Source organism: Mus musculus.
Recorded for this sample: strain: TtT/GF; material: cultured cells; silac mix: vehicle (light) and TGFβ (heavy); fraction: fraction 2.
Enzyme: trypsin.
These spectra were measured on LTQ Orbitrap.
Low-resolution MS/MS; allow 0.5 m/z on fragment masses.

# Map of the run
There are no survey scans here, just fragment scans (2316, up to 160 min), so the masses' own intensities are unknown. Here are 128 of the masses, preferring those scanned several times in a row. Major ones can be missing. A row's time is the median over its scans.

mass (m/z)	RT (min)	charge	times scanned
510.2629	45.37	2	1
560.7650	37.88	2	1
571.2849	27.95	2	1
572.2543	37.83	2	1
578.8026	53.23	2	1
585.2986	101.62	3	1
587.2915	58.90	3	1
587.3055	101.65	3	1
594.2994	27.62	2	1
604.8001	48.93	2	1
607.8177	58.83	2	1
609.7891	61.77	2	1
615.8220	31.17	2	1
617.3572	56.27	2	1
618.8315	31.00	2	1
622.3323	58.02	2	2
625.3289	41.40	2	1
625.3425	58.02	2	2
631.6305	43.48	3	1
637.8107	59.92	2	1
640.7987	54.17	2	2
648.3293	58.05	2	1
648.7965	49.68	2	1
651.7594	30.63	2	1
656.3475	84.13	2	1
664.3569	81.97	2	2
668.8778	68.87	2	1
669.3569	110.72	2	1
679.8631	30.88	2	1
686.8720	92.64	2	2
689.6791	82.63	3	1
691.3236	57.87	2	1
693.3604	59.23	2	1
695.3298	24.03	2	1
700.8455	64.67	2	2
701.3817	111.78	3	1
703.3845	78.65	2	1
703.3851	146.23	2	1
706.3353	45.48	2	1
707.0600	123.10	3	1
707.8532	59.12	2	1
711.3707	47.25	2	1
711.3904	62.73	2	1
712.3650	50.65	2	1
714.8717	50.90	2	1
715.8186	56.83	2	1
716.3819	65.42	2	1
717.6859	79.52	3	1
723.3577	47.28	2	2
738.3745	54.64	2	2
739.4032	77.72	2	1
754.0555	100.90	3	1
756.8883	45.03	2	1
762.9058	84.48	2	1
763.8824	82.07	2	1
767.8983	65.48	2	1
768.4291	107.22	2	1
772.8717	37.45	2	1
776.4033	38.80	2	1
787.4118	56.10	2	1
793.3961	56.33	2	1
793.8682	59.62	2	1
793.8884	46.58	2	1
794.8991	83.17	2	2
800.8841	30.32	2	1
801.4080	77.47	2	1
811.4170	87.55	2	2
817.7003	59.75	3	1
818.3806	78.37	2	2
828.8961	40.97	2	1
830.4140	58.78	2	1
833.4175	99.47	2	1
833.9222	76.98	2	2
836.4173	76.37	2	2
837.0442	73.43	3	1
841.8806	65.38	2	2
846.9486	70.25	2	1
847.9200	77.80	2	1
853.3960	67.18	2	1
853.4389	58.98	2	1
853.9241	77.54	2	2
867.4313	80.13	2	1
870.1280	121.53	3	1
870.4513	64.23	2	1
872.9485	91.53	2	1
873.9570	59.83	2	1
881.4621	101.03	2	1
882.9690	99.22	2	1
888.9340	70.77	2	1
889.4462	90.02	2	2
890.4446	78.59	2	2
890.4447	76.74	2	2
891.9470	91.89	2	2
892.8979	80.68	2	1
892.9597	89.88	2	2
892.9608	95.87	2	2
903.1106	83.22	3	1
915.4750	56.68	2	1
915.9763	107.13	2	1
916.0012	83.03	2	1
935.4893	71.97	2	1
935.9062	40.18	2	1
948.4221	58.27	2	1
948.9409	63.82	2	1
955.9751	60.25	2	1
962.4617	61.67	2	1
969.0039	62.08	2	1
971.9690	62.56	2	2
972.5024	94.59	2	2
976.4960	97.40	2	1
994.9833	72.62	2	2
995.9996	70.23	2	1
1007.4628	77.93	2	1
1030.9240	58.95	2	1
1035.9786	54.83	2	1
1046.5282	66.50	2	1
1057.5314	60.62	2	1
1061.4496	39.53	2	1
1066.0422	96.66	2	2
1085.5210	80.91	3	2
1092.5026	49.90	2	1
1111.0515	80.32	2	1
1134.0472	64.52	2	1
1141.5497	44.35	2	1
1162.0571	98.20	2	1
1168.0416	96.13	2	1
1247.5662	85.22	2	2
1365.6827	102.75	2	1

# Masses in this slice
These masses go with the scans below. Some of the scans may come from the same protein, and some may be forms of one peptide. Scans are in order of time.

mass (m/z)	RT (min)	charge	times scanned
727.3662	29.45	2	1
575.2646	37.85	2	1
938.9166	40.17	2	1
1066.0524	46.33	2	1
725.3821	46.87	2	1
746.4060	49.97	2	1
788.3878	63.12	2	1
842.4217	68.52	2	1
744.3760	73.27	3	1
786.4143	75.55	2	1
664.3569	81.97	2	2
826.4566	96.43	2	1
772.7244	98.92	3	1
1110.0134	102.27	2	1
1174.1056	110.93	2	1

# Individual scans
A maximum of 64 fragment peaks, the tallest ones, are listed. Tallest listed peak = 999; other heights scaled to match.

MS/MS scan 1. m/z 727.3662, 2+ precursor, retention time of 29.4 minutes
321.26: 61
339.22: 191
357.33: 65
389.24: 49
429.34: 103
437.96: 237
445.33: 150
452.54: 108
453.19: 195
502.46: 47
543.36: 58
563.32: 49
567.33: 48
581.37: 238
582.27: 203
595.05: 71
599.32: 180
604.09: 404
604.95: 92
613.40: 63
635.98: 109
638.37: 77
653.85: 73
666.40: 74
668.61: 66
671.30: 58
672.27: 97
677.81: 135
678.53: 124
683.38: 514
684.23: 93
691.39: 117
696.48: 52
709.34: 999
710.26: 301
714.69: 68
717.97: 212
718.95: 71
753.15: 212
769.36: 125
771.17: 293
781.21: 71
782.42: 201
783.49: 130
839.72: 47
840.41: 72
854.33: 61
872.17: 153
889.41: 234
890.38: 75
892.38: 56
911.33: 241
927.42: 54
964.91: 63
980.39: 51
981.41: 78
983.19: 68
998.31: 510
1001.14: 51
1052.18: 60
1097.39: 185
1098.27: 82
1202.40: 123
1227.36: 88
Peak labels: {"339.22": "y3", "437.96": "b4-H2O", "453.19": "y4", "543.36": "b5", "613.40": "y11²⁺", "672.27": "b6", "683.38": "y6", "684.23": "y6 iso1", "753.15": "b7-H2O", "771.17": "b7", "782.42": "y7", "783.49": "y7 iso1", "854.33": "b8-H2O", "872.17": "b8", "911.33": "y8", "980.39": "y9-H2O", "981.41": "y9-NH3", "998.31": "y9", "1097.39": "y10", "1098.27": "y10 iso1", "1202.40": "b11"}
Proposed sequence: EVQVSEVTENSAR[Label:13C(6)]
Certainty: secure, 99%
From: Collagen alpha-3(VI) chain (Col6a3, E9PWQ3)

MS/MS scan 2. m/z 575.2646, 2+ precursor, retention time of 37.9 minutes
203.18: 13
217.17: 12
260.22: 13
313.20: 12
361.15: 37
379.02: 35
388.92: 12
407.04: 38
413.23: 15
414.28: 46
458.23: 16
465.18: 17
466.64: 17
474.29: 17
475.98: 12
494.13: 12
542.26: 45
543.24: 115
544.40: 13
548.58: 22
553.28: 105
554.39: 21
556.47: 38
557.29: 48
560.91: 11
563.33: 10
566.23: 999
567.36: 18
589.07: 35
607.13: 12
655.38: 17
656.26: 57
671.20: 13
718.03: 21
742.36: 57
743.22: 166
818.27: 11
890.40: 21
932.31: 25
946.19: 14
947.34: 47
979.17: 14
Peak labels: {"379.02": "a4", "407.04": "b4", "414.28": "y3", "543.24": "y4", "544.40": "y4 iso1", "566.23": "parent-H2O²⁺", "589.07": "b6-H2O", "656.26": "y5", "743.22": "y6", "890.40": "y7", "947.34": "y8"}
Proposed sequence: SDGFSIETC[Carbamidomethyl]K[Label:13C(6)]
Certainty: secure, 99%
From: Calpain-2 catalytic subunit (Capn2, O08529)

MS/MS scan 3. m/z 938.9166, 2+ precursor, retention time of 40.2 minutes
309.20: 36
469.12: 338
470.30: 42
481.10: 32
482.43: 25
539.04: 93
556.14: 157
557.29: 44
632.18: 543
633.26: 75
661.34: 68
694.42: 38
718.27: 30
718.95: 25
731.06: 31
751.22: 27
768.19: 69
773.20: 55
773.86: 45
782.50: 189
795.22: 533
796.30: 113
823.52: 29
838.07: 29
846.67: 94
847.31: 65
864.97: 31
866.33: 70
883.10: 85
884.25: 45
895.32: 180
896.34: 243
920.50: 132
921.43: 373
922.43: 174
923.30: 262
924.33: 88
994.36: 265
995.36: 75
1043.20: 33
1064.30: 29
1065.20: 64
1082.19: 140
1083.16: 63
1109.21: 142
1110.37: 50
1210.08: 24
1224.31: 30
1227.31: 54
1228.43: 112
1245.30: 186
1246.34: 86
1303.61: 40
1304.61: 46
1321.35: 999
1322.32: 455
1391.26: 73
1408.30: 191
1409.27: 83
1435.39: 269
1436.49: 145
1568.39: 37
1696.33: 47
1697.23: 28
Peak labels: {"309.20": "y2", "469.12": "y3", "470.30": "y3 iso1", "539.04": "b5-NH3", "556.14": "b5", "557.29": "b5 iso1", "632.18": "y4", "633.26": "y4 iso1", "661.34": "y10²⁺", "718.27": "y11²⁺", "751.22": "b7-NH3", "768.19": "b7", "773.20": "y12-H2O²⁺", "782.50": "y12²⁺", "795.22": "y5", "796.30": "y5 iso1", "846.67": "y13²⁺", "866.33": "b8-NH3", "883.10": "b8", "884.25": "b8 iso1", "923.30": "y6", "924.33": "y6 iso1", "994.36": "y7", "995.36": "y7 iso1", "1064.30": "b10-H2O", "1065.20": "b10-NH3", "1082.19": "b10", "1083.16": "b10 iso1", "1109.21": "y8", "1110.37": "y8 iso1", "1224.31": "y9", "1227.31": "b11-H2O", "1228.43": "b11-NH3", "1245.30": "b11", "1246.34": "b11 iso1", "1321.35": "y10", "1322.32": "y10 iso1", "1408.30": "b12", "1409.27": "b12 iso1", "1435.39": "y11", "1436.49": "y11 iso1", "1568.39": "b13", "1696.33": "b14", "1697.23": "b14 iso1"}
Proposed sequence: ALEQNPDDAQYYC[Carbamidomethyl]QR[Label:13C(6)]
Certainty: secure, 99%
From: Protein SGT1 homolog (Sugt1, Q9CX34)

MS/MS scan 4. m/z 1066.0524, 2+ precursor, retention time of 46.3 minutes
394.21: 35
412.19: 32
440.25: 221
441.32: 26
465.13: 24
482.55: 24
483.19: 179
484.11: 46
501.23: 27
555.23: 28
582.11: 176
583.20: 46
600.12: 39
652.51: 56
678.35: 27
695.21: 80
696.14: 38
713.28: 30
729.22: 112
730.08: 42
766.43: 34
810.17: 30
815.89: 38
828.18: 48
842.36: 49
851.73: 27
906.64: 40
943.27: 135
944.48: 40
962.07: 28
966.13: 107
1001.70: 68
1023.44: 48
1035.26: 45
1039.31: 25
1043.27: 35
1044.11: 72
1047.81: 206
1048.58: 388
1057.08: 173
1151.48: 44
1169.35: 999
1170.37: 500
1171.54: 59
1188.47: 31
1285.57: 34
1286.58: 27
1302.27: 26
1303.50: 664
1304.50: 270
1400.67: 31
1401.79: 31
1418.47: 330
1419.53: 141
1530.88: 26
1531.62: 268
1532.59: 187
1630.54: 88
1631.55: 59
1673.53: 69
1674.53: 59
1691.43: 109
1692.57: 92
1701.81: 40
Peak labels: {"412.19": "b4-H2O", "440.25": "y4", "441.32": "y4 iso1", "483.19": "b5-H2O", "501.23": "b5", "555.23": "y5", "582.11": "b6-H2O", "600.12": "b6", "695.21": "b7-H2O", "713.28": "b7", "729.22": "y7", "730.08": "y7 iso1", "766.43": "y14²⁺", "810.17": "b8-H2O", "815.89": "y15²⁺", "828.18": "b8", "842.36": "y8", "943.27": "y9", "966.13": "y18²⁺", "1057.08": "parent-H2O²⁺", "1151.48": "y11-H2O", "1169.35": "y11", "1170.37": "y11 iso1", "1188.47": "b11", "1285.57": "y12-H2O", "1303.50": "y12", "1304.50": "y12 iso1", "1418.47": "y13", "1419.53": "y13 iso1", "1531.62": "y14", "1532.59": "y14 iso1", "1630.54": "y15", "1631.55": "y15 iso1", "1673.53": "b16-H2O", "1691.43": "b16", "1692.57": "b16 iso1", "1701.81": "y16"}
Proposed sequence: EATQAVLDK[Label:13C(6)]PETLSSDASTR[Label:13C(6)]
Certainty: secure, 99%
From: Very long-chain specific acyl-CoA dehydrogenase, mitochondrial (Acadvl, P50544)

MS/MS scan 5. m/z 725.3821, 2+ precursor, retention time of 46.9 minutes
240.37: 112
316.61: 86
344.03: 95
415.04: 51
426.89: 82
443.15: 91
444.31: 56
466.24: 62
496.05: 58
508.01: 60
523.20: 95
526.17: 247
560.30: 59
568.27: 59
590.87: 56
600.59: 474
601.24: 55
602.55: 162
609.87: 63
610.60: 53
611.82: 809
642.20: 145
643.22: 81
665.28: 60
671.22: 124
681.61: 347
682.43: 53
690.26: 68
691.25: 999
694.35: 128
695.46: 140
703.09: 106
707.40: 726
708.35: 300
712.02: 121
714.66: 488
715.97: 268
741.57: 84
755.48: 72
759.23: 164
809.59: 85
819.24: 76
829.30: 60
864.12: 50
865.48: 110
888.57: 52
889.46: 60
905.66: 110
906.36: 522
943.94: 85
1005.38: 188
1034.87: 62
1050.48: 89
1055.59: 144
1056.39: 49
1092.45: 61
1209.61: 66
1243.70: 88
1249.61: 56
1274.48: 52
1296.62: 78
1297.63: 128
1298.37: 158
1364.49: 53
Peak labels: {"426.89": "b4-H2O", "523.20": "y4", "526.17": "b5-H2O", "681.61": "y12²⁺", "691.25": "y6", "759.23": "b7", "819.24": "y7", "888.57": "y8-H2O", "889.46": "y8-NH3", "906.36": "y8", "1005.38": "y9", "1055.59": "b10", "1249.61": "y11", "1297.63": "b12"}
Proposed sequence: SLDEVSQPAQELK[Label:13C(6)]
Certainty: secure, 99%
From: Collagen alpha-3(VI) chain (Col6a3, E9PWQ3)

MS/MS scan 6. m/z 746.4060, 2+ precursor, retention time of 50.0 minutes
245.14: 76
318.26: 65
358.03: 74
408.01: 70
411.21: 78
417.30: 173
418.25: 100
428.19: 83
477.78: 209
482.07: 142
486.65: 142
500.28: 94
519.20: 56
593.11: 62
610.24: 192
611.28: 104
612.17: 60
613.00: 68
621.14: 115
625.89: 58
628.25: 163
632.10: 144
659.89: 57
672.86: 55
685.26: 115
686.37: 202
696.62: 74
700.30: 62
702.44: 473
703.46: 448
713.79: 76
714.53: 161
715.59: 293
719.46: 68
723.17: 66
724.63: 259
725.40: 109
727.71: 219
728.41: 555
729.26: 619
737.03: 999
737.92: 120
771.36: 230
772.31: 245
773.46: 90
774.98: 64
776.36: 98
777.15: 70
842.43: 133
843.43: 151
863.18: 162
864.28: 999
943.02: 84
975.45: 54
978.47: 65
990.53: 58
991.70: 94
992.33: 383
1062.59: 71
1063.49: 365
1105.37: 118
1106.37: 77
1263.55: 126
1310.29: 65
Peak labels: {"411.21": "b4-H2O", "482.07": "b5-H2O", "500.28": "b5", "610.24": "b6-H2O", "628.25": "b6", "632.10": "y12²⁺", "737.03": "parent-H2O²⁺", "864.28": "y8", "975.45": "y9-NH3", "992.33": "y9", "1063.49": "y10", "1263.55": "y12"}
Proposed sequence: VETVAQPAESLVDK[Label:13C(6)]
Certainty: probable, 85%
From: MKIAA3013 protein (Scaf11, Q6ZPE9)

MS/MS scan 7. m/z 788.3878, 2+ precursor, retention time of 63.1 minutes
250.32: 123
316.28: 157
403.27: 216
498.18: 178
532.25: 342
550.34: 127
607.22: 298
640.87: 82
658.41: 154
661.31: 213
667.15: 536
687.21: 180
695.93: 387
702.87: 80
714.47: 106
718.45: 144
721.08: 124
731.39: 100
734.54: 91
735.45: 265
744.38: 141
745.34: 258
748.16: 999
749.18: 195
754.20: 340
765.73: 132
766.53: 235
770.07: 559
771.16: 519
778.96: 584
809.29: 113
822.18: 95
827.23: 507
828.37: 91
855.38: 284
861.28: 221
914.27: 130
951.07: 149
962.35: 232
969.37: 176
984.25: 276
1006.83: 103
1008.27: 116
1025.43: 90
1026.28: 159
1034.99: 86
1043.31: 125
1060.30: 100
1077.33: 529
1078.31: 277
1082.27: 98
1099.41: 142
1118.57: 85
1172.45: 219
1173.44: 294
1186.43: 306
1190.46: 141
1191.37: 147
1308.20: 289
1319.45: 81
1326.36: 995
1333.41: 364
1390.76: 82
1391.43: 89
Peak labels: {"607.22": "y6", "667.15": "y12²⁺", "721.08": "b6", "754.20": "y7", "778.96": "parent-H2O²⁺", "822.18": "b7", "855.38": "y8", "969.37": "b8", "984.25": "y9", "1008.27": "b9-H2O", "1026.28": "b9", "1099.41": "y10", "1186.43": "y11", "1326.36": "b12", "1333.41": "y12"}
Proposed sequence: LEFSDETFGSNVPK[Label:13C(6)]
Certainty: secure, 99%
From: Elongation factor G, mitochondrial (Gfm1, Q8K0D5)

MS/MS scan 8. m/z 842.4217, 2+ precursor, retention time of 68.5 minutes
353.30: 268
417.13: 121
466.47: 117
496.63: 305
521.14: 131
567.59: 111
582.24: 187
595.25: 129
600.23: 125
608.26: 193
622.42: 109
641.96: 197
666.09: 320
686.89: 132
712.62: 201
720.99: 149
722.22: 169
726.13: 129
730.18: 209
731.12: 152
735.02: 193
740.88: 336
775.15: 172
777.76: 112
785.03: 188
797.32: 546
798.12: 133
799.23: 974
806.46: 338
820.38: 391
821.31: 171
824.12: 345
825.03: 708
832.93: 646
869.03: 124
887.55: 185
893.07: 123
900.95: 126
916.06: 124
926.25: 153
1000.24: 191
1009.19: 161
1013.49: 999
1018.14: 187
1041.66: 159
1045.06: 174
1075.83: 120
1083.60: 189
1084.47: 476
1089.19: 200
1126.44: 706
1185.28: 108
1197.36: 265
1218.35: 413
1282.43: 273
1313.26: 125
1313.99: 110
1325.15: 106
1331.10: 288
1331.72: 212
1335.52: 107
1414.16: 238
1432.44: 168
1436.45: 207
Peak labels: {"353.30": "y3", "582.24": "b5-H2O", "595.25": "y5", "600.23": "b5", "666.09": "y6", "797.32": "y7", "832.93": "parent-H2O²⁺", "926.25": "y8", "1000.24": "b9-H2O", "1013.49": "y9", "1084.47": "y10", "1089.19": "b10", "1197.36": "y11", "1218.35": "b11", "1331.72": "b12", "1432.44": "b13"}
Proposed sequence: TQEQLASEMAELTAR[Label:13C(6)]
Certainty: secure, 99%
From: Moesin (Msn, P26041)

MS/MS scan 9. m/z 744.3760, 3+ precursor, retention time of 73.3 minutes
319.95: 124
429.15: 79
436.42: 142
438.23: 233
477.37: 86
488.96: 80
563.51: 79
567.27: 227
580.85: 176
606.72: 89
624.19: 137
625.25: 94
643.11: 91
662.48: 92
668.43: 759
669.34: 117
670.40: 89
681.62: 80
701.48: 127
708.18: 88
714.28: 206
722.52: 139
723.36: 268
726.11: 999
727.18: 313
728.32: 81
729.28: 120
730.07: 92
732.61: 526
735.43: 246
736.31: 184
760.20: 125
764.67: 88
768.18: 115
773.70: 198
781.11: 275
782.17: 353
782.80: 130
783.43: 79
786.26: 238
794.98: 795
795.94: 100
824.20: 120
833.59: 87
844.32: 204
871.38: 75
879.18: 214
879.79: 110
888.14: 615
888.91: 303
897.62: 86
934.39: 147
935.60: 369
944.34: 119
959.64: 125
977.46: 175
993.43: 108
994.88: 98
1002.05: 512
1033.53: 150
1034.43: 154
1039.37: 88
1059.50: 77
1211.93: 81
Peak labels: {"429.15": "a4", "438.23": "y3", "563.51": "y14³⁺", "567.27": "y4", "580.85": "y9²⁺", "624.19": "y10²⁺ or y16-H2O³⁺", "668.43": "y5", "669.34": "y5 iso1", "726.11": "b13²⁺", "782.17": "b14²⁺", "794.98": "y13²⁺", "844.32": "y14²⁺", "871.38": "b8", "888.14": "y15²⁺", "897.62": "b16²⁺", "935.60": "y16-H2O²⁺", "977.46": "b17²⁺", "1002.05": "y17²⁺", "1059.50": "y18²⁺"}
Proposed sequence: LDDLSVLDLSHNQLTEC[Carbamidomethyl]PR[Label:13C(6)]
Certainty: secure, 99%
From: Protein flightless-1 homolog (Flii, Q9JJ28)

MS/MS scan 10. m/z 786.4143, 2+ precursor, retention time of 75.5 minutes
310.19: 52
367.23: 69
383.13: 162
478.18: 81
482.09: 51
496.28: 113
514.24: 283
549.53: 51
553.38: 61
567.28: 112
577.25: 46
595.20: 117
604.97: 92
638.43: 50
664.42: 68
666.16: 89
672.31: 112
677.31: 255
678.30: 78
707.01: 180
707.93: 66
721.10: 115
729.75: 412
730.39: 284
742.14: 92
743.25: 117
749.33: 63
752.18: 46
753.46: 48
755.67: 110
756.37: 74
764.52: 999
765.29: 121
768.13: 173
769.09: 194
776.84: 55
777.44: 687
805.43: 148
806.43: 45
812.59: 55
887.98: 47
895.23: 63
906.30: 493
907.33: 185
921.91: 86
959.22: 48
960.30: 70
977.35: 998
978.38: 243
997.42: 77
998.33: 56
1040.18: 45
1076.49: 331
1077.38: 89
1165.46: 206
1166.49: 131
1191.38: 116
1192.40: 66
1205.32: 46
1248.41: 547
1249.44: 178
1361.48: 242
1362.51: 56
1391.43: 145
Peak labels: {"367.23": "y3", "478.18": "b5-H2O", "496.28": "b5", "514.24": "y4", "567.28": "a6", "577.25": "b6-H2O", "595.20": "b6", "666.16": "b7", "672.31": "y12-H2O²⁺", "677.31": "y5", "678.30": "y5 iso1", "729.75": "y13²⁺", "749.33": "b8-H2O", "777.44": "parent-H2O²⁺", "805.43": "y6", "806.43": "y6 iso1", "895.23": "b9", "906.30": "y7", "907.33": "y7 iso1", "959.22": "y8-H2O", "960.30": "y8-NH3", "977.35": "y8", "978.38": "y8 iso1", "1076.49": "y9", "1077.38": "y9 iso1", "1191.38": "y10", "1192.40": "y10 iso1", "1205.32": "b11", "1248.41": "y11", "1249.44": "y11 iso1", "1361.48": "y12", "1362.51": "y12 iso1", "1391.43": "b13"}
Proposed sequence: LPIGDVATQYFADR[Label:13C(6)]
Certainty: secure, 99%
From: T-complex protein 1 subunit eta (Cct7, P80313)

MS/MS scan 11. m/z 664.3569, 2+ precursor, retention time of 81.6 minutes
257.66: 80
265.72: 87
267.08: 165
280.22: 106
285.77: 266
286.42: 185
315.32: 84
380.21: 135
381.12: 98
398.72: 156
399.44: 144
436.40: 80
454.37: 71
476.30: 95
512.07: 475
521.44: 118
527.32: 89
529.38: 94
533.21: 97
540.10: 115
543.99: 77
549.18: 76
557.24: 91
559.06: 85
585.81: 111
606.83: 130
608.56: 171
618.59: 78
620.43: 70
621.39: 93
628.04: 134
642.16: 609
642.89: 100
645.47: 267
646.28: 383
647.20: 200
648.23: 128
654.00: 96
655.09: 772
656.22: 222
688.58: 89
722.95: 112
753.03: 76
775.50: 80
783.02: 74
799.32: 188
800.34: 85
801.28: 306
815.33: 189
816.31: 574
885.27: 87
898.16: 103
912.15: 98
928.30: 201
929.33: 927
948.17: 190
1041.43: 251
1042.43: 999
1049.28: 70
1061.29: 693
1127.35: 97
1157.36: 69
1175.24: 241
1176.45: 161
Peak labels: {"267.08": "y2", "285.77": "b3", "380.21": "y3", "512.07": "b5", "527.32": "y4", "606.83": "y10²⁺", "655.09": "parent-H2O²⁺", "799.32": "y6-NH3", "800.34": "y6-NH3 iso1", "801.28": "b7", "816.31": "y6", "929.33": "y7", "948.17": "b8", "1042.43": "y8", "1061.29": "b9", "1157.36": "b10-H2O", "1175.24": "b10"}
Proposed sequence: DGIILC[Carbamidomethyl]EFINK[Label:13C(6)]
Certainty: secure, 99%
From: Calponin-1 (Cnn1, Q08091)

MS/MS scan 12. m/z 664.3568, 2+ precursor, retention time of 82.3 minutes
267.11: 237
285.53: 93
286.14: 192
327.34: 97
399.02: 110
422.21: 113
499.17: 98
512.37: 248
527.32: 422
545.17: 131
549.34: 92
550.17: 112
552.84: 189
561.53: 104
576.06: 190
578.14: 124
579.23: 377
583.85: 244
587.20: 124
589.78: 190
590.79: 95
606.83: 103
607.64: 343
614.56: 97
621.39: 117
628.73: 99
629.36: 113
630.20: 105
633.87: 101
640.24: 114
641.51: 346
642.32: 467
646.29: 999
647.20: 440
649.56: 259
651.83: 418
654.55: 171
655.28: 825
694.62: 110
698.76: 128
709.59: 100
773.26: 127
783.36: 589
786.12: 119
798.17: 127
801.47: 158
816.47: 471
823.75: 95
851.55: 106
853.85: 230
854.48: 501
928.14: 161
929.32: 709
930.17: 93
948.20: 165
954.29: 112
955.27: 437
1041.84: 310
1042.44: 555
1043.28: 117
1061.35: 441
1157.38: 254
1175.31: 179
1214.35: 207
Same precursor as scan 11. Shared peaks include that scan's b7, b9, y2, y4, y6, y7, y8 and y10²⁺.
Peak labels: {"267.11": "y2", "286.14": "b3", "399.02": "b4", "512.37": "b5", "527.32": "y4", "606.83": "y10²⁺", "655.28": "parent-H2O²⁺", "783.36": "b7-H2O", "801.47": "b7", "816.47": "y6", "929.32": "y7", "930.17": "y7 iso1", "1042.44": "y8", "1043.28": "y8 iso1", "1061.35": "b9"}
Proposed sequence: DGIILC[Carbamidomethyl]EFINK[Label:13C(6)]
Certainty: secure, 99%
From: Calponin-1 (Cnn1, Q08091)

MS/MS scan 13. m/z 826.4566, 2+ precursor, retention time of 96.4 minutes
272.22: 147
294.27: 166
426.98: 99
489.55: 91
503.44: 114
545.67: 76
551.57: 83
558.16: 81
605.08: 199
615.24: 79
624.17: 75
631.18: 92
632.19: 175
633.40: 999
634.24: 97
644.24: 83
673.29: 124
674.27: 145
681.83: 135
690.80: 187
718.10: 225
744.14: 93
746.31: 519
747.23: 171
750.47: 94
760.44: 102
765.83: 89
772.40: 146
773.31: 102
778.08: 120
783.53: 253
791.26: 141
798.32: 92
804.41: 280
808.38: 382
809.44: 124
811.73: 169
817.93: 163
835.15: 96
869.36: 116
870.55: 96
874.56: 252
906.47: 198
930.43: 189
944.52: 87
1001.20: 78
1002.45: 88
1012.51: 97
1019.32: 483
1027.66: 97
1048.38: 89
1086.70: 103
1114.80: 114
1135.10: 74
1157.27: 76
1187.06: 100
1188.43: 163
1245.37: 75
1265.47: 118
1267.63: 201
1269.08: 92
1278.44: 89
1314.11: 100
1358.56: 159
Peak labels: {"272.22": "b3", "294.27": "y2", "615.24": "b6", "633.40": "y5", "634.24": "y5 iso1", "746.31": "y6", "747.23": "y6 iso1", "760.44": "b7-H2O", "874.56": "y7", "906.47": "b8", "1002.45": "b9-NH3", "1019.32": "b9", "1245.37": "b11", "1267.63": "y10", "1358.56": "b12"}
Proposed sequence: ASLLDDYQLPEILR[Label:13C(6)]
Certainty: secure, 99%
From: ATP-dependent DNA/RNA helicase DHX36 (Dhx36, Q8VHK9)

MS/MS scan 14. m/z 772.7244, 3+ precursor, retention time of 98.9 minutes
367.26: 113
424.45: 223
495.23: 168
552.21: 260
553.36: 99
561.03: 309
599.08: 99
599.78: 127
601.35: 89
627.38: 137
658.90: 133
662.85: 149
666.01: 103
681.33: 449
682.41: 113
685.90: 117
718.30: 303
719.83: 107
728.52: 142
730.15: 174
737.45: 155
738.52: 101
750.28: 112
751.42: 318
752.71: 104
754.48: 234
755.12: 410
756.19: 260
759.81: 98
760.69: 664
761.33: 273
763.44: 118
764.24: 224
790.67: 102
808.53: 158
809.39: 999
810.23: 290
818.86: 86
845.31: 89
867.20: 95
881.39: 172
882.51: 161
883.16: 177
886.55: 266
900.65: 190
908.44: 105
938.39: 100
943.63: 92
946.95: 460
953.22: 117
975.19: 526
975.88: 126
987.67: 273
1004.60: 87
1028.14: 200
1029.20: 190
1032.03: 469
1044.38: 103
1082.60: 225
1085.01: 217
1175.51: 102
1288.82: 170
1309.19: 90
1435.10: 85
Peak labels: {"367.26": "y3", "495.23": "y5", "552.21": "y6", "553.36": "y6 iso1", "681.33": "y7", "682.41": "y7 iso1", "718.30": "b12²⁺", "737.45": "b7", "759.81": "b13-H2O²⁺", "763.44": "y8-NH3", "790.67": "y14²⁺", "809.39": "b14-H2O²⁺", "881.39": "y9", "883.16": "b15²⁺", "946.95": "b17²⁺", "953.22": "y17²⁺", "975.19": "b18²⁺", "1032.03": "b19²⁺", "1082.60": "b20²⁺", "1175.51": "b10"}
Proposed sequence: NPLSDPLYDC[Carbamidomethyl]IFTVEGAGLTK[Label:13C(6)]
Certainty: secure, 99%
From: Protein-glutamine gamma-glutamyltransferase 2 (Tgm2, P21981)

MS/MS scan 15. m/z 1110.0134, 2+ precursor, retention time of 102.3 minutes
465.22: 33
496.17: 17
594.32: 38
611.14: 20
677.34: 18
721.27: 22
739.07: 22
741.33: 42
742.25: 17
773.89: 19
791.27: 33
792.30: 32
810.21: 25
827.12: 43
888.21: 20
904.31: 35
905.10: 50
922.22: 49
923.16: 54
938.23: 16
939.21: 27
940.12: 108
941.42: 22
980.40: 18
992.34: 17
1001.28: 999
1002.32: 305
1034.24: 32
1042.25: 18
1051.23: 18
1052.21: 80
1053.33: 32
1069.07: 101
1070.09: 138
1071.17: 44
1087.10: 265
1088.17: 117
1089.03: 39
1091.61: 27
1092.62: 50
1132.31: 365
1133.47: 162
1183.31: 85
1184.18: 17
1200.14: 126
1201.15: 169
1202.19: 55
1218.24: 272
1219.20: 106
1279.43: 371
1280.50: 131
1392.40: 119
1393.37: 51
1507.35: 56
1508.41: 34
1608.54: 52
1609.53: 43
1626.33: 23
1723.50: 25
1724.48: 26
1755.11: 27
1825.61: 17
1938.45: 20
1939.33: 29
Peak labels: {"465.22": "y4", "741.33": "y6", "742.25": "y6 iso1", "827.12": "b7", "904.31": "y7", "922.22": "b8-H2O", "923.16": "b8-NH3", "940.12": "b8", "1001.28": "y8", "1002.32": "y8 iso1", "1069.07": "b9-H2O", "1070.09": "b9-NH3", "1071.17": "b9-NH3 iso1", "1087.10": "b9", "1088.17": "b9 iso1", "1132.31": "y9", "1133.47": "y9 iso1", "1200.14": "b10-H2O", "1201.15": "b10-NH3", "1202.19": "b10-NH3 iso1", "1218.24": "b10", "1219.20": "b10 iso1", "1279.43": "y10", "1280.50": "y10 iso1", "1392.40": "y11", "1393.37": "y11 iso1", "1608.54": "y13", "1609.53": "y13 iso1", "1723.50": "y14", "1724.48": "y14 iso1"}
Proposed sequence: MSNYDTDLFMPYFEAIQK[Label:13C(6)]
Certainty: secure, 99%
From: Alanine--tRNA ligase, cytoplasmic (Aars1, Q8BGQ7)

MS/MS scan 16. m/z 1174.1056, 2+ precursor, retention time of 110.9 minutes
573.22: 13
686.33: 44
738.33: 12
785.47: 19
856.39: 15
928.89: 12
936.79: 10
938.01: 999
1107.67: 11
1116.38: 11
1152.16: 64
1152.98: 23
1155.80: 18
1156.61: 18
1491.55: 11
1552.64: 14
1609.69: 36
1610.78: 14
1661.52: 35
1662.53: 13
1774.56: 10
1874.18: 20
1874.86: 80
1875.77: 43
Peak labels: {"573.22": "y5", "686.33": "y6", "856.39": "y8", "938.01": "y20²⁺", "1491.55": "b18", "1609.69": "y17", "1610.78": "y17 iso1", "1661.52": "b20", "1662.53": "b20 iso1", "1874.86": "y20"}
Proposed sequence: DGGSGVPPAGPGAASEALAVLTSFGR[Label:13C(6)]
Certainty: probable, 90%
From: Extended synaptotagmin-1 (Esyt1, Q3U7R1)

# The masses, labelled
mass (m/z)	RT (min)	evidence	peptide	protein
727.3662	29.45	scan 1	EVQVSEVTENSAR[Label:13C(6)]	Col6a3
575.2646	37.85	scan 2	SDGFSIETC[Carbamidomethyl]K[Label:13C(6)]	Capn2
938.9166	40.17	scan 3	ALEQNPDDAQYYC[Carbamidomethyl]QR[Label:13C(6)]	Sugt1
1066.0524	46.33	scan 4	EATQAVLDK[Label:13C(6)]PETLSSDASTR[Label:13C(6)]	Acadvl
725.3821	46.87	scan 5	SLDEVSQPAQELK[Label:13C(6)]	Col6a3
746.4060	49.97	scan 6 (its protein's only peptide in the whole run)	VETVAQPAESLVDK[Label:13C(6)]	Scaf11 (rests on one peptide)
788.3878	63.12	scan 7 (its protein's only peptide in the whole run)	LEFSDETFGSNVPK[Label:13C(6)]	Gfm1 (rests on one peptide)
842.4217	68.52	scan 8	TQEQLASEMAELTAR[Label:13C(6)]	Msn
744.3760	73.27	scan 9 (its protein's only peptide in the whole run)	LDDLSVLDLSHNQLTEC[Carbamidomethyl]PR[Label:13C(6)]	Flii (rests on one peptide)
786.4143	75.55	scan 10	LPIGDVATQYFADR[Label:13C(6)]	Cct7
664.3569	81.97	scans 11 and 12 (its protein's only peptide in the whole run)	DGIILC[Carbamidomethyl]EFINK[Label:13C(6)]	Cnn1 (rests on one peptide)
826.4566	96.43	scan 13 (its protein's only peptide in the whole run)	ASLLDDYQLPEILR[Label:13C(6)]	Dhx36 (rests on one peptide)
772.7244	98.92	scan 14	NPLSDPLYDC[Carbamidomethyl]IFTVEGAGLTK[Label:13C(6)]	Tgm2
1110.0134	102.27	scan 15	MSNYDTDLFMPYFEAIQK[Label:13C(6)]	Aars1
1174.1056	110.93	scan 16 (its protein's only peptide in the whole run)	DGGSGVPPAGPGAASEALAVLTSFGR[Label:13C(6)]	Esyt1 (rests on one peptide)

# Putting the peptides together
- Scans 1 and 5: 2 peptides of Collagen alpha-3(VI) chain (Col6a3, E9PWQ3). These scans cover residues 560-572 and 3110-3122 of its 3284 residues.